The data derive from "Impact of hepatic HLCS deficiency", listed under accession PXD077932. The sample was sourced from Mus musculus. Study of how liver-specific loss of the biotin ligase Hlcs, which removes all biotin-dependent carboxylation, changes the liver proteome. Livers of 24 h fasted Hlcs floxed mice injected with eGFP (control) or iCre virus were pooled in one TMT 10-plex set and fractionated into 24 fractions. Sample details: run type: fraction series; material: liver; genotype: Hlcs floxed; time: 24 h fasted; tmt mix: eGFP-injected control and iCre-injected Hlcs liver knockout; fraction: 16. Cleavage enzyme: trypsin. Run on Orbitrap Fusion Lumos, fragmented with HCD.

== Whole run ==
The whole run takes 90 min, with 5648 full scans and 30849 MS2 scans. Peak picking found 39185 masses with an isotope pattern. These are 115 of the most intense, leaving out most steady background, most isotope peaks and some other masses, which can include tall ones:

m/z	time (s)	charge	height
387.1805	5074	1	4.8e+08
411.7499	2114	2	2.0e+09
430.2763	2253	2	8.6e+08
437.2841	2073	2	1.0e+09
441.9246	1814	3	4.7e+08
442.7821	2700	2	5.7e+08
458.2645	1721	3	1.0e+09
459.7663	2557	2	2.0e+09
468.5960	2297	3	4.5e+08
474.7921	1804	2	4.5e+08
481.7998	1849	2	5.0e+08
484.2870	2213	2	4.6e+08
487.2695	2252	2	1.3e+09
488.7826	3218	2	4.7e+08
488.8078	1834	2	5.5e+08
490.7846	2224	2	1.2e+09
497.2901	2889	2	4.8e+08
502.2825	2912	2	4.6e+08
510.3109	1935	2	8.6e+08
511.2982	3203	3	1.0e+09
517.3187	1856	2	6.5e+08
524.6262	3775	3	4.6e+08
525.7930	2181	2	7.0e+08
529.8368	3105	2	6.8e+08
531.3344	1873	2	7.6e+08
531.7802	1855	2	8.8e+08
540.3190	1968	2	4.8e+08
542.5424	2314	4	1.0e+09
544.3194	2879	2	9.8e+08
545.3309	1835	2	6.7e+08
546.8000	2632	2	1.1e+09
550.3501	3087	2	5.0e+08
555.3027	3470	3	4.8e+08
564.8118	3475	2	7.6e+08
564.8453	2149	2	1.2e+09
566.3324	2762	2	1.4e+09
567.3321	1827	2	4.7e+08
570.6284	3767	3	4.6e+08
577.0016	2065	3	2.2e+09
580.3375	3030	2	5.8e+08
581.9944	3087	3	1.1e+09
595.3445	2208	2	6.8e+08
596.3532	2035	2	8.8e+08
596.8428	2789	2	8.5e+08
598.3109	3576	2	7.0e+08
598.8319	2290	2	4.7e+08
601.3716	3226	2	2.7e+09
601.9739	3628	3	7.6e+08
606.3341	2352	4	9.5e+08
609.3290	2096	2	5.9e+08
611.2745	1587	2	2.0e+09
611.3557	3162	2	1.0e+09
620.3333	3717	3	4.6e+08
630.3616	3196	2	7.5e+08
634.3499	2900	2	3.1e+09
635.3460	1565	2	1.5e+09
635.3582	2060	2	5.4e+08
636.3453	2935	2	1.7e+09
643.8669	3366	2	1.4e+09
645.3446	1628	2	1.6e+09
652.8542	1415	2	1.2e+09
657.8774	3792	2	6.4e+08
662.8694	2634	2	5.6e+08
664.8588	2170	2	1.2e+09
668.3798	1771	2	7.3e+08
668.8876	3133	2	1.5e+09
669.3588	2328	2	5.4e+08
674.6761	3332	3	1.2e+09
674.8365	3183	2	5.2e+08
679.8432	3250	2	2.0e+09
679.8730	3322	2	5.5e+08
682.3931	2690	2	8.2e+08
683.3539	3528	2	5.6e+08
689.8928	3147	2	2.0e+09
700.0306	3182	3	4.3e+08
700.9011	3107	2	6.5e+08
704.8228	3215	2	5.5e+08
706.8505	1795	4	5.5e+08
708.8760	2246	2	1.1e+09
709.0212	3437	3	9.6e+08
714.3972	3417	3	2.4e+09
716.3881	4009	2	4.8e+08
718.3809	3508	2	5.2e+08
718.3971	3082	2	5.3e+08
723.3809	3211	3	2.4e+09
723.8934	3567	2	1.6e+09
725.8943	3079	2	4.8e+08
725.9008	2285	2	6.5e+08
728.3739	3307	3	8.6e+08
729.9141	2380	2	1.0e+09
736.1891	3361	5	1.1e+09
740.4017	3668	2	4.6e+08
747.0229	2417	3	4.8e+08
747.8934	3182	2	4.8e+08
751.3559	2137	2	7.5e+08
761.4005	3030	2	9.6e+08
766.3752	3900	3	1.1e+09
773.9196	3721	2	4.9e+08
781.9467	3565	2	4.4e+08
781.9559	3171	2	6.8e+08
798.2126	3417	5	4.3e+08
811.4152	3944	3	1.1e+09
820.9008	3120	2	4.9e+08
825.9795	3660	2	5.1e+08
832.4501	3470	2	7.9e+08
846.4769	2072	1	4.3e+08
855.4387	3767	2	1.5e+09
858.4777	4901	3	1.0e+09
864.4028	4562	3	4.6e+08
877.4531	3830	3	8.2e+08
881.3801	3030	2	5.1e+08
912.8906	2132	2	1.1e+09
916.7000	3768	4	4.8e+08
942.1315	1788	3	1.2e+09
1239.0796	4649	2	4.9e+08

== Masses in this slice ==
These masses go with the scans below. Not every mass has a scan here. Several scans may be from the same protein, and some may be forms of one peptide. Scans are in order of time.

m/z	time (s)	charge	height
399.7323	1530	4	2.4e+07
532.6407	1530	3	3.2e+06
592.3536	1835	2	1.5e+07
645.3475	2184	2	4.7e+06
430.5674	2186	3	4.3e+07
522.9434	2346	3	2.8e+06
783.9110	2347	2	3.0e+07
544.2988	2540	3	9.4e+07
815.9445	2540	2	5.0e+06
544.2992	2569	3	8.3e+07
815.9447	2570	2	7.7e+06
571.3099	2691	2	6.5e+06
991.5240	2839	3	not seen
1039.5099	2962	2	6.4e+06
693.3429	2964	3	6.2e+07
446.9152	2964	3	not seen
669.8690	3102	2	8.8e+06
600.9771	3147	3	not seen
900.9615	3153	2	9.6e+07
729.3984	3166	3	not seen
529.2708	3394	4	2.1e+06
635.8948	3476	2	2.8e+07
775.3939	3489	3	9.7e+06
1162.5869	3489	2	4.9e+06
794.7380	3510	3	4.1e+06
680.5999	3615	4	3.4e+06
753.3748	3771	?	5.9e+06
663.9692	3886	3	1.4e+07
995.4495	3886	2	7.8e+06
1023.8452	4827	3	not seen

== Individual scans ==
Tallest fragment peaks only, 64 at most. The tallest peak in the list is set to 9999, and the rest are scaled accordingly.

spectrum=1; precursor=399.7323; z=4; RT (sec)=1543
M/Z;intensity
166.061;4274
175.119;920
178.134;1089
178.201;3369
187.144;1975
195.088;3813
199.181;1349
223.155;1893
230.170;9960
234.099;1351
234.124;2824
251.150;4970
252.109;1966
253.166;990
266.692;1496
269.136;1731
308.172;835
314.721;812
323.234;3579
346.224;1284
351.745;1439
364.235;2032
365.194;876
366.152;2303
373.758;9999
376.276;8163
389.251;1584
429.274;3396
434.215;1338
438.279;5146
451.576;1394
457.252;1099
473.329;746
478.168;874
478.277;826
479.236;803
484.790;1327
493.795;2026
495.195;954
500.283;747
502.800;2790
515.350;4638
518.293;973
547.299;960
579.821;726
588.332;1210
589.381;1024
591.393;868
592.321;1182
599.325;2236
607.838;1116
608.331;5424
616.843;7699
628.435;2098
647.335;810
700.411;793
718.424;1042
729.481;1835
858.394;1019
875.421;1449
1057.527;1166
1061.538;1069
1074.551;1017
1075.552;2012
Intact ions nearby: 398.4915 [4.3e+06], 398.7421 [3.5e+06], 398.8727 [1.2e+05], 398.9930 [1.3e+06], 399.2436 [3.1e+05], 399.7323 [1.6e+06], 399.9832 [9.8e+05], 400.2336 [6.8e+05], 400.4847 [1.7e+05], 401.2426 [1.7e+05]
Call: LIHGGNEETLRK[TMT6plex] - 0.99
From: Carnitine O-palmitoyltransferase 2, mitochondrial (Cpt2, P52825)
Fragment assignments: 376.276 is y1 +K[TMT6plex]; 266.692 is y2²⁺ +R; 323.234 is y3²⁺ +L; 373.758 is y4²⁺ +T; 438.279 is y5²⁺ +E; 502.800 is y6²⁺ +E; 588.332 is y8²⁺ +GN; 616.843 is y9²⁺ +G; 457.252 is y10³⁺ +H; 364.235 is b3 +LIH; 478.277 is b5 +GG; 592.321 is b6 +N; 515.350 is y2-NH3; 628.435 is y3-NH3; 314.721 is y3-NH3²⁺; 729.481 is y4-NH3; 429.274 is y5-H2O²⁺; 493.795 is y6-H2O²⁺; 579.821 is y8-NH3²⁺; 607.838 is y9-H2O²⁺; 608.331 is y9-NH3²⁺; 346.224 is b3-H2O; 199.181 is a2; 195.088 is int(HG); 223.155 is int(IH-CO); 251.150 is int(IH); 252.109 is int(HGG); 308.172 is int(IHG); 365.194 is int(IHGG); 366.152 is int(HGGN); 500.283 is int(ETLR); 230.170 is whole tag

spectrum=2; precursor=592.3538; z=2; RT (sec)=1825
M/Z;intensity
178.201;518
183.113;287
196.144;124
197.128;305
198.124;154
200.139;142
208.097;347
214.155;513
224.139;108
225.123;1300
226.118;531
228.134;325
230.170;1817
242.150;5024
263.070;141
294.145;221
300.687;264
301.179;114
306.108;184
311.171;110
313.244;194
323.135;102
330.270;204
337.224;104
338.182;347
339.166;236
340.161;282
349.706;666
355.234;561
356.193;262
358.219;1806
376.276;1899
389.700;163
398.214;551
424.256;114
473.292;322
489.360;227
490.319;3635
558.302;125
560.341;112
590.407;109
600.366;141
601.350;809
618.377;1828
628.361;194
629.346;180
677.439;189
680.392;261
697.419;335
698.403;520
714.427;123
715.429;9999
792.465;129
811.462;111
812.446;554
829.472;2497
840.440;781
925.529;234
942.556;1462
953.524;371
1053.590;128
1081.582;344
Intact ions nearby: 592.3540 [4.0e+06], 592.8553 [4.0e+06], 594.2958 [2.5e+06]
Call: IQINPQNK[TMT6plex] - 0.99
From: Dolichyl-diphosphooligosaccharide--protein glycosyltransferase subunit DAD1 (Dad1, P61804)
Fragment assignments: 376.276 is y1 +K[TMT6plex]; 490.319 is y2 +N; 618.377 is y3 +Q; 715.429 is y4 +P; 358.219 is y4²⁺; 829.472 is y5 +N; 942.556 is y6 +I; 242.150 is b2 +IQ; 355.234 is b3 +I; 473.292 is y2-NH3; 600.366 is y3-H2O; 601.350 is y3-NH3; 697.419 is y4-H2O; 698.403 is y4-NH3; 349.706 is y4-NH3²⁺; 812.446 is y5-NH3; 925.529 is y6-NH3; 1053.590 is y7-NH3; 224.139 is b2-H2O; 225.123 is b2-NH3; 337.224 is b3-H2O; 214.155 is a2; 198.124 is int(PQ-CO); 200.139 is int(IN-CO); 226.118 is int(PQ); 228.134 is int(IN); 340.161 is int(NPQ); 356.193 is int(QIN); 230.170 is whole tag

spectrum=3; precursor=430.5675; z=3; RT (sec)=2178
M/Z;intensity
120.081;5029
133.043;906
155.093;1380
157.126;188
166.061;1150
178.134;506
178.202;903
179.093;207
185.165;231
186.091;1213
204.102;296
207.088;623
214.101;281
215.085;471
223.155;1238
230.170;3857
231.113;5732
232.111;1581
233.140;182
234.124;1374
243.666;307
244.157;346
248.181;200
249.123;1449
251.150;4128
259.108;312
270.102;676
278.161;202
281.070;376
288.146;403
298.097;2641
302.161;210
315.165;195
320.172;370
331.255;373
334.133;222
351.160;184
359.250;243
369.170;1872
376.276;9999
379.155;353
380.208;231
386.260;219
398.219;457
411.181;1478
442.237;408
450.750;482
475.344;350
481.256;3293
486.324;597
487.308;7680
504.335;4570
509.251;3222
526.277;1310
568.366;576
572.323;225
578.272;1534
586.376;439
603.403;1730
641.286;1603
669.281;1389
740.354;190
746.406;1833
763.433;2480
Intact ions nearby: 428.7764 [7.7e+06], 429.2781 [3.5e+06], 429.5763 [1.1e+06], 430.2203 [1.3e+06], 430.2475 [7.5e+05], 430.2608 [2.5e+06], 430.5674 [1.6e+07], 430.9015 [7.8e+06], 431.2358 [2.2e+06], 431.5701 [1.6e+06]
Call: EFLHC[Carbamidomethyl]VQK[TMT6plex] - 0.99
From: Carnitine O-palmitoyltransferase 2, mitochondrial (Cpt2, P52825)
Fragment assignments: 376.276 is y1 +K[TMT6plex]; 504.335 is y2 +Q; 603.403 is y3 +V; 763.433 is y4 +C[Carbamidomethyl]; 450.750 is y5²⁺ +H; 359.250 is y1-NH3; 486.324 is y2-H2O; 487.308 is y2-NH3; 244.157 is y2-NH3²⁺; 586.376 is y3-NH3; 746.406 is y4-NH3; 442.237 is y5-NH3²⁺; 259.108 is b2-H2O; 509.251 is b4-H2O; 669.281 is b5-H2O; 249.123 is a2; 223.155 is int(LH-CO); 251.150 is int(LH); 270.102 is int(HC[Carbamidomethyl]-CO); 298.097 is int(HC[Carbamidomethyl]); 398.219 is int(FLH); 411.181 is int(LHC[Carbamidomethyl]); 120.081 is Imm-F; 133.043 is Imm-C(cam); 230.170 is whole tag

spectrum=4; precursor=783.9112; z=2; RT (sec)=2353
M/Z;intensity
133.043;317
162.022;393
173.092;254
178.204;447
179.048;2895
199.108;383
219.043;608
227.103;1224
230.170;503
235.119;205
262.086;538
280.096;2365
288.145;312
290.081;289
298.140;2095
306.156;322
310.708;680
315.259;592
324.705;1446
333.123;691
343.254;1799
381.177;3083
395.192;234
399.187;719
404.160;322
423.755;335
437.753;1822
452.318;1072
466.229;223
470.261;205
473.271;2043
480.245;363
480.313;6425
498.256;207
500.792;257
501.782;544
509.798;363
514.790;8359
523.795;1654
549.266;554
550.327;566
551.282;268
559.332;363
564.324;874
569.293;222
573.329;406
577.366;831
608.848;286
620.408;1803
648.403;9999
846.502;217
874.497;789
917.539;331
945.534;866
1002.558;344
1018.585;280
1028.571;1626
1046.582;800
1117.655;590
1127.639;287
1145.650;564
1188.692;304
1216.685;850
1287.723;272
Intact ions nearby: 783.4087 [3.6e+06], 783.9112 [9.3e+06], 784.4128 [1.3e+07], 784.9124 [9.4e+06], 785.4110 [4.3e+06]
Call: [TMT6plex]-LHPAPEATVAATC[Carbamidomethyl] - 0.99
From: Probable D-lactate dehydrogenase, mitochondrial (Ldhd, Q7TNG8)
Fragment assignments: 179.048 is y1 +C[Carbamidomethyl]; 280.096 is y2 +T; 343.254 is b1 +[TMT6plex]-L; 480.313 is b2 +H; 577.366 is b3 +P; 648.403 is b4 +A; 874.497 is b6 +PE; 437.753 is b6²⁺; 945.534 is b7 +A; 473.271 is b7²⁺; 1046.582 is b8 +T; 523.795 is b8²⁺; 1145.650 is b9 +V; 573.329 is b9²⁺; 1216.685 is b10 +A; 608.848 is b10²⁺; 1287.723 is b11 +A; 262.086 is y2-H2O; 333.123 is y3-H2O; 404.160 is y4-H2O; 1028.571 is b8-H2O; 514.790 is b8-H2O²⁺; 1127.639 is b9-H2O; 564.324 is b9-H2O²⁺; 315.259 is a1; 452.318 is a2; 620.408 is a4; 846.502 is a6; 917.539 is a7; 1018.585 is a8; 1117.655 is a9; 1188.692 is a10; 173.092 is int(AT); 199.108 is int(PE-CO); 227.103 is int(PE); 235.119 is int(HP); 298.140 is int(APE); 306.156 is int(HPA); 395.192 is int(PAPE); 399.187 is int(PEAT); 466.229 is int(PAPEA); 498.256 is int(PEATV); 569.293 is int(PEATVA); 133.043 is Imm-C(cam); 230.170 is whole tag

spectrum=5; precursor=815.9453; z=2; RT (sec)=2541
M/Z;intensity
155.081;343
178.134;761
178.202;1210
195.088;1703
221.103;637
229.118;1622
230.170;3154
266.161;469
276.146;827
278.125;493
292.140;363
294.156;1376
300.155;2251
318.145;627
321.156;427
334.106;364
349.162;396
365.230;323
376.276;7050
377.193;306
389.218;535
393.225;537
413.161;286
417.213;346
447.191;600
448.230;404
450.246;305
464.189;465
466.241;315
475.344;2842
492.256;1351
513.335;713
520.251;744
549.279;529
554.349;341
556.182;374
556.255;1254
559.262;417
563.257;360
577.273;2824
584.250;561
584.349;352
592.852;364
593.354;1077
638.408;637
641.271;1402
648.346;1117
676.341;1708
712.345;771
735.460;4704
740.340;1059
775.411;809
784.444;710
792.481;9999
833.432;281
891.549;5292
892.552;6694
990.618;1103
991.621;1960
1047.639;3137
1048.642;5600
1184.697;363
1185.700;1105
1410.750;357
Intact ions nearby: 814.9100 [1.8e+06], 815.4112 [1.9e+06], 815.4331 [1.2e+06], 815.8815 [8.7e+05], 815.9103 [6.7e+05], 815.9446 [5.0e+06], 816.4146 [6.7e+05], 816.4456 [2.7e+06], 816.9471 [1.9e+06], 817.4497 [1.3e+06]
Call: IDAM[Oxidation]HGVVGPYVK[TMT6plex] - 0.99
From: Phosphoglucomutase-1 (Pgm1, Q9D0F9)
Fragment assignments: 376.276 is y1 +K[TMT6plex]; 475.344 is y2 +V; 638.408 is y3 +Y; 735.460 is y4 +P; 792.481 is y5 +G; 891.549 is y6 +V; 990.618 is y7 +V; 1047.639 is y8 +G; 1184.697 is y9 +H; 592.852 is y9²⁺; 229.118 is b2 +ID; 300.155 is b3 +A; 447.191 is b4 +M[Oxidation]; 584.250 is b5 +H; 641.271 is b6 +G; 740.340 is b7 +V; 520.251 is b5-CH4SO; 577.273 is b6-CH4SO; 676.341 is b7-CH4SO; 775.411 is b8-CH4SO; 556.255 is a5; 712.345 is a7; 155.081 is int(GP); 195.088 is int(HG); 294.156 is int(HGV); 318.145 is int(GPY); 334.106 is int(DAM[Oxidation]); 393.225 is int(HGVV); 413.161 is int(AM[Oxidation]HG); 417.213 is int(VGPY); 230.170 is whole tag

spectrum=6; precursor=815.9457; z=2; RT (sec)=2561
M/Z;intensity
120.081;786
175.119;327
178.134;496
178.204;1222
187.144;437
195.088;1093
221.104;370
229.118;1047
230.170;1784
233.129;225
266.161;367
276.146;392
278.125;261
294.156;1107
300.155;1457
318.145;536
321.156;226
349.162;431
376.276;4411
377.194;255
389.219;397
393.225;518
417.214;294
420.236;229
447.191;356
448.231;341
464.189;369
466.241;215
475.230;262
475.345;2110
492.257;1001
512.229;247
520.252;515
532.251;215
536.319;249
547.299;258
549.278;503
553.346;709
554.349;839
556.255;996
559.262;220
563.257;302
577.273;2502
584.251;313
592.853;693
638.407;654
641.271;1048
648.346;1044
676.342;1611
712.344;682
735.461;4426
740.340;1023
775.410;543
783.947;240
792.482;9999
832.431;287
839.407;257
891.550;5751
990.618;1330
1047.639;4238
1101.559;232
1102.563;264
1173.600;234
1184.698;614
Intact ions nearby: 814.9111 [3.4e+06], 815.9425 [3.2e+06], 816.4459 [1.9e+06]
Same precursor as scan 5 and at about the same time. Shared peaks include scan 5's y3, y4, y5, y6, y7, y8, y9 and y9²⁺.
Call: IDAM[Oxidation]HGVVGPYVK[TMT6plex] - 0.99
From: Phosphoglucomutase-1 (Pgm1, Q9D0F9)
Fragment assignments: 376.276 is y1 +K[TMT6plex]; 475.345 is y2 +V; 638.407 is y3 +Y; 735.461 is y4 +P; 792.482 is y5 +G; 891.550 is y6 +V; 990.618 is y7 +V; 1047.639 is y8 +G; 1184.698 is y9 +H; 592.853 is y9²⁺; 229.118 is b2 +ID; 300.155 is b3 +A; 447.191 is b4 +M[Oxidation]; 584.251 is b5 +H; 641.271 is b6 +G; 740.340 is b7 +V; 839.407 is b8 +V; 520.252 is b5-CH4SO; 577.273 is b6-CH4SO; 676.342 is b7-CH4SO; 775.410 is b8-CH4SO; 832.431 is b9-CH4SO; 556.255 is a5; 712.344 is a7; 783.947 is precursor-CH4SO²⁺; 195.088 is int(HG); 294.156 is int(HGV); 318.145 is int(GPY); 393.225 is int(HGVV); 417.214 is int(VGPY); 230.170 is whole tag

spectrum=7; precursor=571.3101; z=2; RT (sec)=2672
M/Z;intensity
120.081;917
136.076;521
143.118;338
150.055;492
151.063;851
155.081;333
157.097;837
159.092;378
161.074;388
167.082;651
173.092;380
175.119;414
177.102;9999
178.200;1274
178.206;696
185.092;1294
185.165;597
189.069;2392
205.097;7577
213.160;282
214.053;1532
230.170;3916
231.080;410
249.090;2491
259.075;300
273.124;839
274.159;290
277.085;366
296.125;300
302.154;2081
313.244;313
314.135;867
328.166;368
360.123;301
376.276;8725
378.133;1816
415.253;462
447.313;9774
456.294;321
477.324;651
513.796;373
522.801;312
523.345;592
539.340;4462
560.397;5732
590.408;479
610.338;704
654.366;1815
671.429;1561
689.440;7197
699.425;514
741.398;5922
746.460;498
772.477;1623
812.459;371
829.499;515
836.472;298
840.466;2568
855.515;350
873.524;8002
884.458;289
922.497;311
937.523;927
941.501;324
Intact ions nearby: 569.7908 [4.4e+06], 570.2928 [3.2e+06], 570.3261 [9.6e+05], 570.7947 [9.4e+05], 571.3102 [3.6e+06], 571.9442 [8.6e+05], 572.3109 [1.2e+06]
Call: MGIVSDYK[TMT6plex] - 0.99
From: Ubiquitin-like modifier-activating enzyme 5 (Uba5, Q8VE47)
Fragment assignments: 376.276 is y1 +K[TMT6plex]; 539.340 is y2 +Y; 654.366 is y3 +D; 741.398 is y4 +S; 840.466 is y5 +V; 189.069 is b2 +MG; 302.154 is b3 +I; 161.074 is a2; 274.159 is a3; 136.076 is Imm-Y; 230.170 is whole tag

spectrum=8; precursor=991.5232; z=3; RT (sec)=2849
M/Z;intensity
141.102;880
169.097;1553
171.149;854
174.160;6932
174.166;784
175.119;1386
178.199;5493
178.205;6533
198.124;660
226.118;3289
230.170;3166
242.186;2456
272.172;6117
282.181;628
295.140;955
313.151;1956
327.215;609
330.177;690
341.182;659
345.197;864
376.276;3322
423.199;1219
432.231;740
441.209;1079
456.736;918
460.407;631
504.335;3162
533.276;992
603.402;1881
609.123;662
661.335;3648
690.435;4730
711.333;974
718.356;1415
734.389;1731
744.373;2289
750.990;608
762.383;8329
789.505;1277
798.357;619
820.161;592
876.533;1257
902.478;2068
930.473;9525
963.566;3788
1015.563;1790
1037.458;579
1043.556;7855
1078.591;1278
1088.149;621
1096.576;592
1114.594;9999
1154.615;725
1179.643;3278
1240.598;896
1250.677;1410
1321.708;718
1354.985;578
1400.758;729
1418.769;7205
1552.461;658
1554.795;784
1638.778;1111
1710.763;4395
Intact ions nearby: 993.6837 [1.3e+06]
Call: [TMT6plex]-DSTQTPAIAPQSQPAATDSSVSVQK[TMT6plex] - 0.99
From: Carnitine O-palmitoyltransferase 2, mitochondrial (Cpt2, P52825)
Fragment assignments: 376.276 is y1 +K[TMT6plex]; 504.335 is y2 +Q; 603.402 is y3 +V; 690.435 is y4 +S; 789.505 is y5 +V; 876.533 is y6 +S; 963.566 is y7 +S; 1078.591 is y8 +D; 1179.643 is y9 +T; 1250.677 is y10 +A; 1321.708 is y11 +A; 1418.769 is y12 +P; 345.197 is b1 +[TMT6plex]-D; 432.231 is b2 +S; 533.276 is b3 +T; 661.335 is b4 +Q; 762.383 is b5 +T; 930.473 is b7 +PA; 1043.556 is b8 +I; 1114.594 is b9 +A; 1554.795 is b13; 1400.758 is y12-H2O; 744.373 is b5-H2O; 1096.576 is b9-H2O; 734.389 is a5; 902.478 is a7; 1015.563 is a8; 141.102 is int(PA-CO); 169.097 is int(PA); 198.124 is int(PQ-CO); 226.118 is int(PQ); 282.181 is int(PAI); 295.140 is int(PQS-H2O); 313.151 is int(PQS); 341.182 is int(PAAT); 441.209 is int(PQSQ); 230.170 is whole tag

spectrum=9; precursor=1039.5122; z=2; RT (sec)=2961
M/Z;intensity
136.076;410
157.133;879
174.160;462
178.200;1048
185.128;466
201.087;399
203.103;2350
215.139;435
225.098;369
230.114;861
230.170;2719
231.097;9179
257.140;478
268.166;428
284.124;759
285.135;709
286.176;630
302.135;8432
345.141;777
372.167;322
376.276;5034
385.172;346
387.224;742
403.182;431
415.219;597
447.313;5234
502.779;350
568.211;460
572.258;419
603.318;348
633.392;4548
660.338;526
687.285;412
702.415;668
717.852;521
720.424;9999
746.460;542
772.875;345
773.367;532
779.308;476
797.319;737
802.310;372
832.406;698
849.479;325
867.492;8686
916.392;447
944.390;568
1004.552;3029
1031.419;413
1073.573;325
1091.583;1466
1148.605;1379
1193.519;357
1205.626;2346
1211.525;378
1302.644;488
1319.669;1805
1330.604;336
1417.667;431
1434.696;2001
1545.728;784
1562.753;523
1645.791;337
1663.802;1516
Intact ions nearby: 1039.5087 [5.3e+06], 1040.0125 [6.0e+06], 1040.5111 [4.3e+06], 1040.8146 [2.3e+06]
Call: TEAITQDNGGSHFSWAK[TMT6plex] - 0.99
From: Probable D-lactate dehydrogenase, mitochondrial (Ldhd, Q7TNG8)
Fragment assignments: 376.276 is y1 +K[TMT6plex]; 447.313 is y2 +A; 633.392 is y3 +W; 720.424 is y4 +S; 867.492 is y5 +F; 1004.552 is y6 +H; 1091.583 is y7 +S; 1148.605 is y8 +G; 1205.626 is y9 +G; 603.318 is y9²⁺; 1319.669 is y10 +N; 660.338 is y10²⁺; 1434.696 is y11 +D; 717.852 is y11²⁺; 1562.753 is y12 +Q; 1663.802 is y13 +T; 832.406 is y13²⁺; 231.097 is b2 +TE; 302.135 is b3 +A; 415.219 is b4 +I; 1211.525 is b12; 702.415 is y4-H2O; 849.479 is y5-H2O; 1073.573 is y7-H2O; 1302.644 is y10-NH3; 1417.667 is y11-NH3; 1545.728 is y12-NH3; 772.875 is y12-H2O²⁺; 773.367 is y12-NH3²⁺; 1645.791 is y13-H2O; 284.124 is b3-H2O; 1193.519 is b12-H2O; 203.103 is a2; 387.224 is a4; 157.133 is int(AI-CO); 185.128 is int(AI); 201.087 is int(EA); 215.139 is int(IT); 225.098 is int(SH); 230.114 is int(TQ); 257.140 is int(HF-CO); 268.166 is int(AIT-H2O); 285.135 is int(HF); 286.176 is int(AIT); 345.141 is int(TQD); 372.167 is int(SHF); 230.170 is whole tag

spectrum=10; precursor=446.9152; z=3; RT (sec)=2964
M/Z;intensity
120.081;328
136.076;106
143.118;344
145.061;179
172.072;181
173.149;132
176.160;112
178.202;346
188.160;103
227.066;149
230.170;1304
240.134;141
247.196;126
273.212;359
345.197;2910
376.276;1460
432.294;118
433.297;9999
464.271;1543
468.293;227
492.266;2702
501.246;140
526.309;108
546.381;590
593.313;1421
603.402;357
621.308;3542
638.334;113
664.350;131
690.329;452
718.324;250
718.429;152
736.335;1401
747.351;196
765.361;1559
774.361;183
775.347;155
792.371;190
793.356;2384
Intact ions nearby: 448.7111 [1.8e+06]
Call: [TMT6plex]-DFEDGIGK[TMT6plex] - 0.99
From: Carnitine O-palmitoyltransferase 2, mitochondrial (Cpt2, P52825) (or a close relative)
Fragment assignments: 376.276 is y1 +K[TMT6plex]; 433.297 is y2 +G; 546.381 is y3 +I; 603.402 is y4 +G; 718.429 is y5 +D; 345.197 is b1 +[TMT6plex]-D; 492.266 is b2 +F; 621.308 is b3 +E; 736.335 is b4 +D; 793.356 is b5 +G; 718.324 is b4-H2O; 775.347 is b5-H2O; 464.271 is a2; 593.313 is a3; 765.361 is a5; 120.081 is Imm-F; 230.170 is whole tag

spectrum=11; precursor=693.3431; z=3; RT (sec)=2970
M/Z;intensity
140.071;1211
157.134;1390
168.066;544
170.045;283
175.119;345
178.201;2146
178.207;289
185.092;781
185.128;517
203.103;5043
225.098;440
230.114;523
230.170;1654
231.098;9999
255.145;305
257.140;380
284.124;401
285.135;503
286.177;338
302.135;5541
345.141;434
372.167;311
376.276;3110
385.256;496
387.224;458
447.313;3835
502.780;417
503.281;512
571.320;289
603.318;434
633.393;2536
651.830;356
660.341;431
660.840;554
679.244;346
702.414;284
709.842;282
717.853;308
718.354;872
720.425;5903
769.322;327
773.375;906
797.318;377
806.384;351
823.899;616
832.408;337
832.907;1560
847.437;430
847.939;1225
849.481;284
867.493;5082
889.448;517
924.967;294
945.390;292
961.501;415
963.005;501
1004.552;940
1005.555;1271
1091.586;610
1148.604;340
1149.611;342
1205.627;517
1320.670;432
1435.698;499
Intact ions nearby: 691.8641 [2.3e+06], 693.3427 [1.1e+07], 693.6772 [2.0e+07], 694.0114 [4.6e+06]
Same neutral mass as scan 9, in a different charge state and at about the same time. Recurring here: that scan's y6, y7, y8, y9, y9²⁺, y10²⁺, y11²⁺ and y13²⁺.
Call: TEAITQDNGGSHFSWAK[TMT6plex] - 0.99
From: Probable D-lactate dehydrogenase, mitochondrial (Ldhd, Q7TNG8)
Fragment assignments: 376.276 is y1 +K[TMT6plex]; 447.313 is y2 +A; 633.393 is y3 +W; 720.425 is y4 +S; 867.493 is y5 +F; 1004.552 is y6 +H; 502.780 is y6²⁺; 1091.586 is y7 +S; 1148.604 is y8 +G; 1205.627 is y9 +G; 603.318 is y9²⁺; 660.341 is y10²⁺ +N; 717.853 is y11²⁺ +D; 832.408 is y13²⁺ +TQ; 231.098 is b2 +TE; 302.135 is b3 +A; 702.414 is y4-H2O; 849.481 is y5-H2O; 651.830 is y10-NH3²⁺; 773.375 is y12-NH3²⁺; 823.899 is y13-NH3²⁺; 284.124 is b3-H2O; 203.103 is a2; 157.134 is int(AI-CO); 185.128 is int(AI); 225.098 is int(SH); 230.114 is int(TQ); 257.140 is int(HF-CO); 285.135 is int(HF); 286.177 is int(AIT); 345.141 is int(TQD); 372.167 is int(SHF); 230.170 is whole tag; 503.281 is y6²⁺+i; 660.840 is y10²⁺+i; 1149.611 is y8+i

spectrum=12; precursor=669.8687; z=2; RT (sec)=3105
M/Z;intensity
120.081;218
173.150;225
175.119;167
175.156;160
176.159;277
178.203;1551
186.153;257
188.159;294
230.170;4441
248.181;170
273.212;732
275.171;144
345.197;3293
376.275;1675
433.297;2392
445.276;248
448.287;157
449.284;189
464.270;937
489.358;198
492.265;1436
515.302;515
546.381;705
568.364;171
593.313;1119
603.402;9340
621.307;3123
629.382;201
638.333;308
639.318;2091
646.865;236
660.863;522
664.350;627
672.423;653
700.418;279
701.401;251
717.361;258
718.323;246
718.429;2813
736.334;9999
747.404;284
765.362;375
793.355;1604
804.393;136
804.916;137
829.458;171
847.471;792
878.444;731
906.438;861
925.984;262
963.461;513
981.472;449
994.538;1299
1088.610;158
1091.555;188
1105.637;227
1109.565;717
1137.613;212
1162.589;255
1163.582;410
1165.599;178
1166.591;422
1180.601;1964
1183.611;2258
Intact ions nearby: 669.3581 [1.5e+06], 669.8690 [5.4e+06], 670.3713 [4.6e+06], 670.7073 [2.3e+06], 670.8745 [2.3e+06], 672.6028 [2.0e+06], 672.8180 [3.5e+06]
The same neutral mass as scan 10, in a different charge state, but 2 min later. The peaks in common include that scan's b3, b4, b5, y1, y2, y3, y4 and y5.
Call: [TMT6plex]-DFEDGIGK[TMT6plex] - 0.99
From: Carnitine O-palmitoyltransferase 2, mitochondrial (Cpt2, P52825) (or a close relative)
Fragment assignments: 376.275 is y1 +K[TMT6plex]; 433.297 is y2 +G; 546.381 is y3 +I; 603.402 is y4 +G; 718.429 is y5 +D; 847.471 is y6 +E; 994.538 is y7 +F; 345.197 is b1 +[TMT6plex]-D; 492.265 is b2 +F; 621.307 is b3 +E; 736.334 is b4 +D; 793.355 is b5 +G; 906.438 is b6 +I; 963.461 is b7 +G; 700.418 is y5-H2O; 701.401 is y5-NH3; 829.458 is y6-H2O; 718.323 is b4-H2O; 464.270 is a2; 593.313 is a3; 765.362 is a5; 878.444 is a6; 660.863 is precursor-H2O²⁺; 120.081 is Imm-F; 230.170 is whole tag

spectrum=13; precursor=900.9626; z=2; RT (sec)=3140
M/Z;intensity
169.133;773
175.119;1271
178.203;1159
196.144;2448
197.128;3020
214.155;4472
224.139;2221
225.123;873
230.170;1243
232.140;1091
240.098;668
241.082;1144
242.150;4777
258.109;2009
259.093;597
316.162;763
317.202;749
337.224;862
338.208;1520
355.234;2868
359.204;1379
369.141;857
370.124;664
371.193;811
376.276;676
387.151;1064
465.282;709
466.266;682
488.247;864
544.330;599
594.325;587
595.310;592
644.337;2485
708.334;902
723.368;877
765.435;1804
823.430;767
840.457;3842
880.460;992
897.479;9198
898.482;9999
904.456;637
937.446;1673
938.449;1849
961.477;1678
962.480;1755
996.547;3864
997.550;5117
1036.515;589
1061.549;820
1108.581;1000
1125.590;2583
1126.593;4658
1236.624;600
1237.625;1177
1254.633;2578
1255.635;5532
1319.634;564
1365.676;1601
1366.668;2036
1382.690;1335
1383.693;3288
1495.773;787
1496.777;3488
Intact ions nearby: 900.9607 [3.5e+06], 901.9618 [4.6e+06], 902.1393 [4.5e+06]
Call: QLLQEEVGPVGVETM[Oxidation]R - 0.90
From: Probable D-lactate dehydrogenase, mitochondrial (Ldhd, Q7TNG8)
Fragment assignments: 175.119 is y1 +R; 708.334 is y6; 904.456 is y8 +PV; 961.477 is y9 +G; 242.150 is b2 +QL; 355.234 is b3 +L; 359.204 is y3-CH4SO; 488.247 is y4-CH4SO; 644.337 is y6-CH4SO; 840.457 is y8-CH4SO; 897.479 is y9-CH4SO; 996.547 is y10-CH4SO; 1125.590 is y11-CH4SO; 1254.633 is y12-CH4SO; 1382.690 is y13-CH4SO; 1495.773 is y14-CH4SO; 224.139 is b2-H2O; 225.123 is b2-NH3; 337.224 is b3-H2O; 338.208 is b3-NH3; 465.282 is b4-H2O; 466.266 is b4-NH3; 594.325 is b5-H2O; 723.368 is b6-H2O; 214.155 is a2; 369.141 is int(QEE-H2O); 371.193 is int(LQE); 387.151 is int(QEE); 898.482 is y9-CH4SO+i; 962.480 is y9+i

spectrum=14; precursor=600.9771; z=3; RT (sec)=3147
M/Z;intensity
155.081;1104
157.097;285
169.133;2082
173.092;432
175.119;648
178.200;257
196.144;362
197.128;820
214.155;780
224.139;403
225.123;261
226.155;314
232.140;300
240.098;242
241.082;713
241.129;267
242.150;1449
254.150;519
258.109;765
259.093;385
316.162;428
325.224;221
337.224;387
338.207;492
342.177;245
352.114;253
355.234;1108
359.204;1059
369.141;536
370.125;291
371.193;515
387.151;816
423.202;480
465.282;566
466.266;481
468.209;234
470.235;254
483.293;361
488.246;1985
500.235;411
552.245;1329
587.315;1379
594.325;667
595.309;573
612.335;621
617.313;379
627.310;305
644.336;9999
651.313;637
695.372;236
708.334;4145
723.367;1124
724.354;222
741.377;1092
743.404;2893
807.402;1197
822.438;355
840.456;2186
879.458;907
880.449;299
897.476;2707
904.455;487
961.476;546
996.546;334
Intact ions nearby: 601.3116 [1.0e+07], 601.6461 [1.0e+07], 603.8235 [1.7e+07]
The same neutral mass as scan 13, at another charge and at about the same time. Recurring here: scan 13's b2, b3, y1, y6, y8 and y9.
Call: QLLQEEVGPVGVETM[Oxidation]R - 0.99
From: Probable D-lactate dehydrogenase, mitochondrial (Ldhd, Q7TNG8)
Fragment assignments: 175.119 is y1 +R; 423.202 is y3 +TM[Oxidation]; 552.245 is y4 +E; 651.313 is y5 +V; 708.334 is y6 +G; 807.402 is y7 +V; 904.455 is y8 +P; 961.476 is y9 +G; 242.150 is b2 +QL; 355.234 is b3 +L; 483.293 is b4 +Q; 612.335 is b5 +E; 741.377 is b6 +E; 897.476 is b8 +VG; 359.204 is y3-CH4SO; 488.246 is y4-CH4SO; 587.315 is y5-CH4SO; 644.336 is y6-CH4SO; 743.404 is y7-CH4SO; 840.456 is y8-CH4SO; 996.546 is y10-CH4SO; 224.139 is b2-H2O; 225.123 is b2-NH3; 337.224 is b3-H2O; 338.207 is b3-NH3; 465.282 is b4-H2O; 466.266 is b4-NH3; 594.325 is b5-H2O; 723.367 is b6-H2O; 724.354 is b6-NH3; 822.438 is b7-H2O; 879.458 is b8-H2O; 214.155 is a2; 155.081 is int(GP); 157.097 is int(VG); 169.133 is int(PV-CO); 197.128 is int(PV); 240.098 is int(QE-H2O); 241.082 is int(EE-H2O); 254.150 is int(VGP); 258.109 is int(QE); 259.093 is int(EE); 369.141 is int(QEE-H2O); 371.193 is int(LQE); 387.151 is int(QEE); 500.235 is int(LQEE)

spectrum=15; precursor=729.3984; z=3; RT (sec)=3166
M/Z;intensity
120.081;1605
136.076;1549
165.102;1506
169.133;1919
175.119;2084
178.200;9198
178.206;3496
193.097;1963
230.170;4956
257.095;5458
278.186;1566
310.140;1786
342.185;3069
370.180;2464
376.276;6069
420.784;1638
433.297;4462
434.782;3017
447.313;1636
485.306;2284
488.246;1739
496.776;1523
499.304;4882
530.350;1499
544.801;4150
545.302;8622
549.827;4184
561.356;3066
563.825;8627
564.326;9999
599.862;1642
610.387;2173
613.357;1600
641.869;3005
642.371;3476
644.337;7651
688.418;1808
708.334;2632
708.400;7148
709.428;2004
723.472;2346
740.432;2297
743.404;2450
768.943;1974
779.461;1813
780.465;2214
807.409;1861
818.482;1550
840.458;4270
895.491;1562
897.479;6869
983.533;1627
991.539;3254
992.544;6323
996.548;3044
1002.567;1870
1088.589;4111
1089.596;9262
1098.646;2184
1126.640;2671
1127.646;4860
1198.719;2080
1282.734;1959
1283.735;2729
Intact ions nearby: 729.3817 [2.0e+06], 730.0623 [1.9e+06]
Against scan 14, the neutral mass is about 385.26 Da heavier. Shared peaks include scan 14's y1, y6 and y7. Moved by the same mass: that scan's b6 to 1126.640 (b7 here), b8 to 1282.734 (b9 here).
Call: [TMT6plex]-RQLLQEEVGPVGVETM[Oxidation]R - 0.99
From: Probable D-lactate dehydrogenase, mitochondrial (Ldhd, Q7TNG8)
Fragment assignments: 175.119 is y1 +R; 708.334 is y6; 807.409 is y7 +V; 434.782 is b5²⁺; 499.304 is b6²⁺ +E; 1126.640 is b7 +E; 563.825 is b7²⁺; 613.357 is b8²⁺ +V; 1282.734 is b9 +G; 641.869 is b9²⁺; 488.246 is y4-CH4SO; 644.337 is y6-CH4SO; 743.404 is y7-CH4SO; 840.458 is y8-CH4SO; 897.479 is y9-CH4SO; 996.548 is y10-CH4SO; 610.387 is b3-NH3; 723.472 is b4-NH3; 1098.646 is a7; 230.170 is whole tag; 564.326 is b7²⁺+i; 642.371 is b9²⁺+i; 1283.735 is b9+i

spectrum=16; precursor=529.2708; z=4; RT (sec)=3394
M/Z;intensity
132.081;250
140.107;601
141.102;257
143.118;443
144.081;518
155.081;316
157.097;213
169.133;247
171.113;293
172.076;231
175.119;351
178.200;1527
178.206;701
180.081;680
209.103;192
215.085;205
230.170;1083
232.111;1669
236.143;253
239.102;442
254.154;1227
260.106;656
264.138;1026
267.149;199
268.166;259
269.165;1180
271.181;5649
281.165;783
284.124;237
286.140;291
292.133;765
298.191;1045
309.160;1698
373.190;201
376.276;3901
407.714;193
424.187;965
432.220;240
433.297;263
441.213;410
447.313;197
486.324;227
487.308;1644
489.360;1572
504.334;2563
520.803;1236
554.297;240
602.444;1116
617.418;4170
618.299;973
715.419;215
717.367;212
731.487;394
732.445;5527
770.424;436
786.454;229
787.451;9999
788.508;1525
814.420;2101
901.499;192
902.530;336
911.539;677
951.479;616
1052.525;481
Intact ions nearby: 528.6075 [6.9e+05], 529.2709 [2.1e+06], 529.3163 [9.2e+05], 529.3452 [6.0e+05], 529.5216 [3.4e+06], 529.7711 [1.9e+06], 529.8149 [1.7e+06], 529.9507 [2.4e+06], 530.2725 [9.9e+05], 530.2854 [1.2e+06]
Call: C[Carbamidomethyl]VLPGLVDAHTHPVWAGER - 0.90
From: Probable imidazolonepropionase (Amdhd1, Q9DBA8)
Fragment assignments: 175.119 is y1 +R; 432.220 is y4 +AGE; 618.299 is y5 +W; 717.367 is y6 +V; 814.420 is y7 +P; 407.714 is y7²⁺; 951.479 is y8 +H; 1052.525 is y9 +T; 260.106 is b2 +C[Carbamidomethyl]V; 373.190 is b3 +L; 232.111 is a2

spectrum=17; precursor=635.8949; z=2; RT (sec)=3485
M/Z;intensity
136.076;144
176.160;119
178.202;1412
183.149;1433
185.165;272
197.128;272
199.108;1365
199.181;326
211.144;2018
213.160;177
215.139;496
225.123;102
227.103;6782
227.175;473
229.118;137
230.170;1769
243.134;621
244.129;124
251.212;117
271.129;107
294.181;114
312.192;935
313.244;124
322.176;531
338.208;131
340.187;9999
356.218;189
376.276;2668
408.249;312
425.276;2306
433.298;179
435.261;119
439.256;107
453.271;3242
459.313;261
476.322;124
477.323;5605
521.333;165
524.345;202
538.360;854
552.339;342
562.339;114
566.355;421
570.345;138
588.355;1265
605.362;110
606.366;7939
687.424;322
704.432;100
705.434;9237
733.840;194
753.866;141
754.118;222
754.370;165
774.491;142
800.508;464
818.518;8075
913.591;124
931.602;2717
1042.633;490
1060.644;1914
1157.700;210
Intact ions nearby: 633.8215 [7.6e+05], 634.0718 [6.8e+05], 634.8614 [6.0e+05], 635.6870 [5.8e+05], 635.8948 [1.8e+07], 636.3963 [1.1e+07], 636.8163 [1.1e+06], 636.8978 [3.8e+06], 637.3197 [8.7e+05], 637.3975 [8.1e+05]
Call: LPEILVETK[TMT6plex] - 0.99
From: Probable D-lactate dehydrogenase, mitochondrial (Ldhd, Q7TNG8)
Fragment assignments: 376.276 is y1 +K[TMT6plex]; 477.323 is y2 +T; 606.366 is y3 +E; 705.434 is y4 +V; 818.518 is y5 +L; 931.602 is y6 +I; 1060.644 is y7 +E; 1157.700 is y8 +P; 211.144 is b2 +LP; 340.187 is b3 +E; 453.271 is b4 +I; 566.355 is b5 +L; 459.313 is y2-H2O; 588.355 is y3-H2O; 687.424 is y4-H2O; 800.508 is y5-H2O; 913.591 is y6-H2O; 1042.633 is y7-H2O; 570.345 is y8-H2O²⁺; 322.176 is b3-H2O; 435.261 is b4-H2O; 183.149 is a2; 312.192 is a3; 425.276 is a4; 538.360 is a5; 185.165 is int(LV-CO); 199.108 is int(PE-CO); 199.181 is int(IL-CO); 213.160 is int(LV); 215.139 is int(EI-CO); 225.123 is int(EI-H2O); 227.103 is int(PE); 227.175 is int(IL); 229.118 is int(VE); 243.134 is int(EI); 338.208 is int(EIL-H2O); 356.218 is int(EIL); 552.339 is int(PEILV); 230.170 is whole tag

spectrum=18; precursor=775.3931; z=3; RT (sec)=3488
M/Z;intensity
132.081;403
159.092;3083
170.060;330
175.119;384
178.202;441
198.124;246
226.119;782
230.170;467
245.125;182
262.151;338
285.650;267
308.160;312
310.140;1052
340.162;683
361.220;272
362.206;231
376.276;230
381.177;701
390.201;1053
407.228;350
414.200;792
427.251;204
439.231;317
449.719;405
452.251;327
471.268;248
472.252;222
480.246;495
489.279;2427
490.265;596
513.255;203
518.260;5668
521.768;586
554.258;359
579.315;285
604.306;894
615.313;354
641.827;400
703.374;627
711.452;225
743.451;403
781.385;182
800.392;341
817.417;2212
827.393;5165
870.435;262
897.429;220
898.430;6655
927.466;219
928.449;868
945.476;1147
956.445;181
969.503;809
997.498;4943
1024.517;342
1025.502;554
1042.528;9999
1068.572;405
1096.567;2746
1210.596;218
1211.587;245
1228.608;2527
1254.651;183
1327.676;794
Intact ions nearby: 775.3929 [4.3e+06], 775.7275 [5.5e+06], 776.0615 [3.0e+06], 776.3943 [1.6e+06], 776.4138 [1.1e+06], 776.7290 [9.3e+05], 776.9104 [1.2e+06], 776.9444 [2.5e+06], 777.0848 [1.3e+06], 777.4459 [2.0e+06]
Call: [TMT6plex]-C[Carbamidomethyl]QPPDAVVWPQNVDQVSR - 0.99
From: Probable D-lactate dehydrogenase, mitochondrial (Ldhd, Q7TNG8)
Fragment assignments: 175.119 is y1 +R; 262.151 is y2 +S; 361.220 is y3 +V; 489.279 is y4 +Q; 604.306 is y5 +D; 703.374 is y6 +V; 817.417 is y7 +N; 945.476 is y8 +Q; 1042.528 is y9 +P; 521.768 is y9²⁺; 1228.608 is y10 +W; 1327.676 is y11 +V; 390.201 is b1 +[TMT6plex]-C[Carbamidomethyl]; 518.260 is b2 +Q; 615.313 is b3 +P; 827.393 is b5 +PD; 898.430 is b6 +A; 997.498 is b7 +V; 1096.567 is b8 +V; 245.125 is y2-NH3; 471.268 is y4-H2O; 472.252 is y4-NH3; 800.392 is y7-NH3; 927.466 is y8-H2O; 928.449 is y8-NH3; 1024.517 is y9-H2O; 1025.502 is y9-NH3; 513.255 is y9-NH3²⁺; 1210.596 is y10-H2O; 1211.587 is y10-NH3; 362.206 is a1; 490.265 is a2; 870.435 is a6; 969.503 is a7; 1068.572 is a8; 198.124 is int(QP-CO); 226.119 is int(QP); 310.140 is int(PPD); 340.162 is int(PQN); 381.177 is int(PPDA); 439.231 is int(PQNV); 480.246 is int(PPDAV); 554.258 is int(PQNVD); 579.315 is int(PPDAVV); 159.092 is Imm-W; 230.170 is whole tag

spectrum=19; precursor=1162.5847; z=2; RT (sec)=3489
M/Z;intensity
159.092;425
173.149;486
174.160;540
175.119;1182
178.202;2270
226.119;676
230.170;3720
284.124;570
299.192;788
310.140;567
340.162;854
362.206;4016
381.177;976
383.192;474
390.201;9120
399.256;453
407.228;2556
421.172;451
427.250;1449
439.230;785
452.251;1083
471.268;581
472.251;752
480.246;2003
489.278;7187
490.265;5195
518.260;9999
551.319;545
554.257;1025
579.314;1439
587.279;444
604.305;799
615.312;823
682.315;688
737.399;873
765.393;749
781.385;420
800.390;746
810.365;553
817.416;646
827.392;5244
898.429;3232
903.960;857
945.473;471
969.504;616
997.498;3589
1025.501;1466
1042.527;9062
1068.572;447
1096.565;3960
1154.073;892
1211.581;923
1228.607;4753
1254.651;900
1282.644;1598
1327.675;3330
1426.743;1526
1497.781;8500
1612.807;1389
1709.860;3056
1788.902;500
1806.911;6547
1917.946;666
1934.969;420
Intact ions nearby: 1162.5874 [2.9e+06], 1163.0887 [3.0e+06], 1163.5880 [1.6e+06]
The same neutral mass as scan 18, in a different charge state and at about the same time. Shared peaks include that scan's y1, y4, y5, y7, y8, y9, y10 and y11.
Call: [TMT6plex]-C[Carbamidomethyl]QPPDAVVWPQNVDQVSR - 0.99
From: Probable D-lactate dehydrogenase, mitochondrial (Ldhd, Q7TNG8)
Fragment assignments: 175.119 is y1 +R; 489.278 is y4 +QVS; 604.305 is y5 +D; 817.416 is y7 +NV; 945.473 is y8 +Q; 1042.527 is y9 +P; 1228.607 is y10 +W; 1327.675 is y11 +V; 1426.743 is y12 +V; 1497.781 is y13 +A; 1612.807 is y14 +D; 1709.860 is y15 +P; 1806.911 is y16 +P; 903.960 is y16²⁺; 1934.969 is y17 +Q; 390.201 is b1 +[TMT6plex]-C[Carbamidomethyl]; 518.260 is b2 +Q; 615.312 is b3 +P; 827.392 is b5 +PD; 898.429 is b6 +A; 997.498 is b7 +V; 1096.565 is b8 +V; 1282.644 is b9 +W; 471.268 is y4-H2O; 472.251 is y4-NH3; 587.279 is y5-NH3; 800.390 is y7-NH3; 1025.501 is y9-NH3; 1211.581 is y10-NH3; 1788.902 is y16-H2O; 1917.946 is y17-NH3; 810.365 is b5-NH3; 362.206 is a1; 490.265 is a2; 969.504 is a7; 1068.572 is a8; 1254.651 is a9; 1154.073 is precursor-NH3²⁺; 226.119 is int(QP); 284.124 is int(PDA); 310.140 is int(PPD); 340.162 is int(PQN); 381.177 is int(PPDA); 383.192 is int(PDAV); 439.230 is int(PQNV); 480.246 is int(PPDAV); 554.257 is int(PQNVD); 579.314 is int(PPDAVV); 682.315 is int(PQNVDQ); 159.092 is Imm-W; 230.170 is whole tag

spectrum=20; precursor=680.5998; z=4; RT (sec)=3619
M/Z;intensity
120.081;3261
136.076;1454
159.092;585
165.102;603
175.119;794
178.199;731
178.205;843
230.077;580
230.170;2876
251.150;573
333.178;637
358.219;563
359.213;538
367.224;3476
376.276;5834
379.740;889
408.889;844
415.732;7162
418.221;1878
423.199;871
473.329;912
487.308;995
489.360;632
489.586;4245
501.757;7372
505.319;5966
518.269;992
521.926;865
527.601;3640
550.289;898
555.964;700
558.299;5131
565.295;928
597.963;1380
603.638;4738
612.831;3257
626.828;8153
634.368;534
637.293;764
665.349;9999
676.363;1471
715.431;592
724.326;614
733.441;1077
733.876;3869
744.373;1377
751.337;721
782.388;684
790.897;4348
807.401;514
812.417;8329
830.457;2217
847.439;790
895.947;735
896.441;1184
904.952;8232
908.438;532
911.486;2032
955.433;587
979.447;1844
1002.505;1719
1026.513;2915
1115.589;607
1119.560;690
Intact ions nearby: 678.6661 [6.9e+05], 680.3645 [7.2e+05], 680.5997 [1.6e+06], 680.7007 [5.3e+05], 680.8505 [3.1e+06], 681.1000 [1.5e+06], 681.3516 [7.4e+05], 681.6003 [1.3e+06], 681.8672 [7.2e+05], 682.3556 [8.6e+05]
Call: [TMT6plex]-ELSRN[Deamidated]GDLHVDNIDVFC[Carbamidomethyl]EK[TMT6plex] - 0.99
From: Probable imidazolonepropionase (Amdhd1, Q9DBA8)
Fragment assignments: 376.276 is y1 +K[TMT6plex]; 505.319 is y2 +E; 665.349 is y3 +C[Carbamidomethyl]; 333.178 is y3²⁺; 812.417 is y4 +F; 911.486 is y5 +V; 1026.513 is y6 +D; 359.213 is b1 +[TMT6plex]-E; 715.431 is b4 +LSR; 358.219 is b4²⁺; 830.457 is b5 +N[Deamidated]; 415.732 is b5²⁺; 1002.505 is b7 +GD; 501.757 is b7²⁺; 1115.589 is b8 +L; 558.299 is b8²⁺; 626.828 is b9²⁺ +H; 418.221 is b9³⁺; 676.363 is b10²⁺ +V; 733.876 is b11²⁺ +D; 489.586 is b11³⁺; 790.897 is b12²⁺ +N; 527.601 is b12³⁺; 847.439 is b13²⁺ +I; 565.295 is b13³⁺; 904.952 is b14²⁺ +D; 603.638 is b14³⁺; 487.308 is y2-H2O; 908.438 is y13-NH3²⁺; 782.388 is b12-NH3²⁺; 895.947 is b14-H2O²⁺; 896.441 is b14-NH3²⁺; 230.077 is int(DN); 251.150 is int(LH); 423.199 is int(GDLH); 120.081 is Imm-F; 230.170 is whole tag

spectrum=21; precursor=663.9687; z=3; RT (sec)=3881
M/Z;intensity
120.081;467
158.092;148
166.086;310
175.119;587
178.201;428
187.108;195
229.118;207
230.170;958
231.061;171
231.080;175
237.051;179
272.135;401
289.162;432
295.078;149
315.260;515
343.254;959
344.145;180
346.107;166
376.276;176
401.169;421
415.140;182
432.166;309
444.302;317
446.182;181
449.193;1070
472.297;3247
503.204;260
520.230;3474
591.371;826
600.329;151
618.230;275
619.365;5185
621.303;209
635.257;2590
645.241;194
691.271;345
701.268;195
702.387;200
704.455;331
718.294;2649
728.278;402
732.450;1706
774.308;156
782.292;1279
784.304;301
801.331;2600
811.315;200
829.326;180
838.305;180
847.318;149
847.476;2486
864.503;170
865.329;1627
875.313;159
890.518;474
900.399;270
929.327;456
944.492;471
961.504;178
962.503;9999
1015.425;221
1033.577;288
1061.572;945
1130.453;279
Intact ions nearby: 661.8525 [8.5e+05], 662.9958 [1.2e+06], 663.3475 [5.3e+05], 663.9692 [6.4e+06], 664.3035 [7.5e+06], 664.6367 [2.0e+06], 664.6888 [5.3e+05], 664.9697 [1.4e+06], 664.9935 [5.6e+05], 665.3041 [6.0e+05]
Call: [TMT6plex]-IEFLDDVM[Oxidation]M[Oxidation]DAC[Carbamidomethyl]NR - 0.99
From: Probable D-lactate dehydrogenase, mitochondrial (Ldhd, Q7TNG8)
Fragment assignments: 175.119 is y1 +R; 289.162 is y2 +N; 449.193 is y3 +C[Carbamidomethyl]; 520.230 is y4 +A; 635.257 is y5 +D; 782.292 is y6 +M[Oxidation]; 929.327 is y7 +M[Oxidation]; 343.254 is b1 +[TMT6plex]-I; 472.297 is b2 +E; 619.365 is b3 +F; 732.450 is b4 +L; 847.476 is b5 +D; 962.503 is b6 +D; 1061.572 is b7 +V; 158.092 is y1-NH3; 272.135 is y2-NH3; 432.166 is y3-NH3; 503.204 is y4-NH3; 618.230 is y5-NH3; 718.294 is y6-CH4SO; 865.329 is y7-CH4SO; 944.492 is b6-H2O; 315.260 is a1; 444.302 is a2; 591.371 is a3; 704.455 is a4; 1033.577 is a7; 229.118 is int(LD); 231.061 is int(DD); 295.078 is int(M[Oxidation]M[Oxidation]); 344.145 is int(LDD); 120.081 is Imm-F; 230.170 is whole tag

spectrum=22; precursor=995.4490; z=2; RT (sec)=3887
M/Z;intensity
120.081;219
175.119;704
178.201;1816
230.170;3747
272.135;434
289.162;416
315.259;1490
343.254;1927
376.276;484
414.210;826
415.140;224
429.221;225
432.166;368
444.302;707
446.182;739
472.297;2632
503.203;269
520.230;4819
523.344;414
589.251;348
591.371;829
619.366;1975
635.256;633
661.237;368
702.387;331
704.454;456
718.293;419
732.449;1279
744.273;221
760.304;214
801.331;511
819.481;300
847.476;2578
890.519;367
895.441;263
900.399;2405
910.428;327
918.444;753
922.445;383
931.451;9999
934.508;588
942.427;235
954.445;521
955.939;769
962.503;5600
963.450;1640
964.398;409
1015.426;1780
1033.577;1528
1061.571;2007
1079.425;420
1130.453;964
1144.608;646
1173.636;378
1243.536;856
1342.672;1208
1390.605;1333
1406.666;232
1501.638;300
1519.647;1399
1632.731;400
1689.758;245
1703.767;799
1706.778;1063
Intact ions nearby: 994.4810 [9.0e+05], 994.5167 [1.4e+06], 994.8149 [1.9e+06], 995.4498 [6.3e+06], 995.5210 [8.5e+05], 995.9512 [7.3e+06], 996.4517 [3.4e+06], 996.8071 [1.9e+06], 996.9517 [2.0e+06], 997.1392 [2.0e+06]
Same neutral mass as scan 21, in a different charge state and at about the same time. Recurring here: that scan's b4, b5, b6, b7, y1, y2, y4 and y5.
Call: [TMT6plex]-IEFLDDVM[Oxidation]M[Oxidation]DAC[Carbamidomethyl]NR - 0.99
From: Probable D-lactate dehydrogenase, mitochondrial (Ldhd, Q7TNG8)
Fragment assignments: 175.119 is y1 +R; 289.162 is y2 +N; 520.230 is y4 +AC[Carbamidomethyl]; 635.256 is y5 +D; 343.254 is b1 +[TMT6plex]-I; 472.297 is b2 +E; 619.366 is b3 +F; 732.449 is b4 +L; 847.476 is b5 +D; 962.503 is b6 +D; 1061.571 is b7 +V; 272.135 is y2-NH3; 432.166 is y3-NH3; 503.203 is y4-NH3; 718.293 is y6-CH4SO; 964.398 is y8-CH4SO; 1079.425 is y9-CH4SO; 1144.608 is b8-CH4SO; 1406.666 is b10-CH4SO; 315.259 is a1; 444.302 is a2; 591.371 is a3; 704.454 is a4; 819.481 is a5; 934.508 is a6; 1033.577 is a7; 963.450 is precursor-CH4SO²⁺; 120.081 is Imm-F; 230.170 is whole tag

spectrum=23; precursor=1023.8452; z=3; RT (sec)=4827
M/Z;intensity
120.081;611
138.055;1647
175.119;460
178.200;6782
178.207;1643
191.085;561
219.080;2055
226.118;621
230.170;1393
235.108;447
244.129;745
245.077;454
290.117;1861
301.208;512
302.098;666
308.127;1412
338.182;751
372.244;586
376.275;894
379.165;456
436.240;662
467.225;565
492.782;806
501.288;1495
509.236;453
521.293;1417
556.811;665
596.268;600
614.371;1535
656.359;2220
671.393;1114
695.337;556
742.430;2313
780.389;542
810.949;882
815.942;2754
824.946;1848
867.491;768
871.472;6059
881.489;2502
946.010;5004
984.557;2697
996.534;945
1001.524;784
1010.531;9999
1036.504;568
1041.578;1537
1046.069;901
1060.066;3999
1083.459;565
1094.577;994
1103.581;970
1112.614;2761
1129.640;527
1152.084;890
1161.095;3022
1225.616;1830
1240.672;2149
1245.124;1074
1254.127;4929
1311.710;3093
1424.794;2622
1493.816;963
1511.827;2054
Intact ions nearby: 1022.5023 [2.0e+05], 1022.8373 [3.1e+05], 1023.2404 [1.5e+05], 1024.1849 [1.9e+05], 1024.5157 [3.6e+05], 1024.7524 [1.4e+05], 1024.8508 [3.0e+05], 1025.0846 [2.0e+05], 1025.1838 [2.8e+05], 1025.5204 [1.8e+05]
Call: [TMT6plex]-AAELGAELGAQAISHLEEVSDEGIAAM[Oxidation]AA - 0.99
From: Probable imidazolonepropionase (Amdhd1, Q9DBA8)
Fragment assignments: 308.127 is y3 +M[Oxidation]AA; 379.165 is y4 +A; 301.208 is b1 +[TMT6plex]-A; 372.244 is b2 +A; 501.288 is b3 +E; 614.371 is b4 +L; 671.393 is b5 +G; 742.430 is b6 +A; 871.472 is b7 +E; 984.557 is b8 +L; 1041.578 is b9 +G; 1112.614 is b10 +A; 1240.672 is b11 +Q; 1311.710 is b12 +A; 1424.794 is b13 +I; 1511.827 is b14 +S; 824.946 is b15²⁺ +H; 881.489 is b16²⁺ +L; 946.010 is b17²⁺ +E; 1010.531 is b18²⁺ +E; 1060.066 is b19²⁺ +V; 1103.581 is b20²⁺ +S; 1161.095 is b21²⁺ +D; 1225.616 is b22²⁺ +E; 1254.127 is b23²⁺ +G; 244.129 is y3-CH4SO; 290.117 is y3-H2O; 1493.816 is b14-H2O; 815.942 is b15-H2O²⁺; 1001.524 is b18-H2O²⁺; 1094.577 is b20-H2O²⁺; 1152.084 is b21-H2O²⁺; 1245.124 is b23-H2O²⁺; 191.085 is int(AM[Oxidation]-CO); 219.080 is int(AM[Oxidation]); 245.077 is int(DE); 302.098 is int(DEG); 338.182 is int(ISH); 467.225 is int(SHLE); 509.236 is int(HLEE); 230.170 is whole tag

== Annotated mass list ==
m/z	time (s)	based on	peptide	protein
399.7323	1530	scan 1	LIHGGNEETLRK[TMT6plex]	Cpt2
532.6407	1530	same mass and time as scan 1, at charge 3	LIHGGNEETLRK[TMT6plex]	Cpt2
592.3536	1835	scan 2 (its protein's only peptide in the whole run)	IQINPQNK[TMT6plex]	Dad1 (rests on one peptide)
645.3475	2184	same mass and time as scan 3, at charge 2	EFLHC[Carbamidomethyl]VQK[TMT6plex]	Cpt2
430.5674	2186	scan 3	EFLHC[Carbamidomethyl]VQK[TMT6plex]	Cpt2
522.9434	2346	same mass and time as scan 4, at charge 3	[TMT6plex]-LHPAPEATVAATC[Carbamidomethyl]	Ldhd
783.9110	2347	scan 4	[TMT6plex]-LHPAPEATVAATC[Carbamidomethyl]	Ldhd
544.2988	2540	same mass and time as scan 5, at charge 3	IDAM[Oxidation]HGVVGPYVK[TMT6plex]	Pgm1
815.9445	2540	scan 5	IDAM[Oxidation]HGVVGPYVK[TMT6plex]	Pgm1
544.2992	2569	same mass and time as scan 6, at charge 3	IDAM[Oxidation]HGVVGPYVK[TMT6plex]	Pgm1
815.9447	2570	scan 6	IDAM[Oxidation]HGVVGPYVK[TMT6plex]	Pgm1
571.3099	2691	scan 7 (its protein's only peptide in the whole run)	MGIVSDYK[TMT6plex]	Uba5 (rests on one peptide)
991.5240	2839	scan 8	[TMT6plex]-DSTQTPAIAPQSQPAATDSSVSVQK[TMT6plex]	Cpt2
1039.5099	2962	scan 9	TEAITQDNGGSHFSWAK[TMT6plex]	Ldhd
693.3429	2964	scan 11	TEAITQDNGGSHFSWAK[TMT6plex]	Ldhd
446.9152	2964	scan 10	[TMT6plex]-DFEDGIGK[TMT6plex]	Cpt2 (or a close relative)
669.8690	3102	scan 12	[TMT6plex]-DFEDGIGK[TMT6plex]	Cpt2 (or a close relative)
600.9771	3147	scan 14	QLLQEEVGPVGVETM[Oxidation]R	Ldhd
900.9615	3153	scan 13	QLLQEEVGPVGVETM[Oxidation]R	Ldhd
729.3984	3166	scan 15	[TMT6plex]-RQLLQEEVGPVGVETM[Oxidation]R	Ldhd
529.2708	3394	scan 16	C[Carbamidomethyl]VLPGLVDAHTHPVWAGER	Amdhd1
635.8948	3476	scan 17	LPEILVETK[TMT6plex]	Ldhd
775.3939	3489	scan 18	[TMT6plex]-C[Carbamidomethyl]QPPDAVVWPQNVDQVSR	Ldhd
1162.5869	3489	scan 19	[TMT6plex]-C[Carbamidomethyl]QPPDAVVWPQNVDQVSR	Ldhd
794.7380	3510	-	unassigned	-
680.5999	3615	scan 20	[TMT6plex]-ELSRN[Deamidated]GDLHVDNIDVFC[Carbamidomethyl]EK[TMT6plex]	Amdhd1
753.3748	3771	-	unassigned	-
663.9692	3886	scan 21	[TMT6plex]-IEFLDDVM[Oxidation]M[Oxidation]DAC[Carbamidomethyl]NR	Ldhd
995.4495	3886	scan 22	[TMT6plex]-IEFLDDVM[Oxidation]M[Oxidation]DAC[Carbamidomethyl]NR	Ldhd
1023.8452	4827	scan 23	[TMT6plex]-AAELGAELGAQAISHLEEVSDEGIAAM[Oxidation]AA	Amdhd1

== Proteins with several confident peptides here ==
- Scans 1, 3, 8, 10 and 12: 4 peptides of Carnitine O-palmitoyltransferase 2, mitochondrial (Cpt2, P52825). These scans cover residues 86-93, 306-317, 390-414 and 635-642 of its 658 residues. 1 of the peptides could also come from a close relative.
- Scans 4, 9, 11, 13, 14, 15, 17, 18, 19, 21 and 22: 7 peptides of Probable D-lactate dehydrogenase, mitochondrial (Ldhd, Q7TNG8). These scans cover residues 63-80, 239-251, 276-289, 319-335, 375-383 and 450-466 of its 484 residues.
- Scans 16, 20 and 23: 3 peptides of Probable imidazolonepropionase (Amdhd1, Q9DBA8). These scans cover residues 78-96, 217-235 and 269-297 of its 426 residues.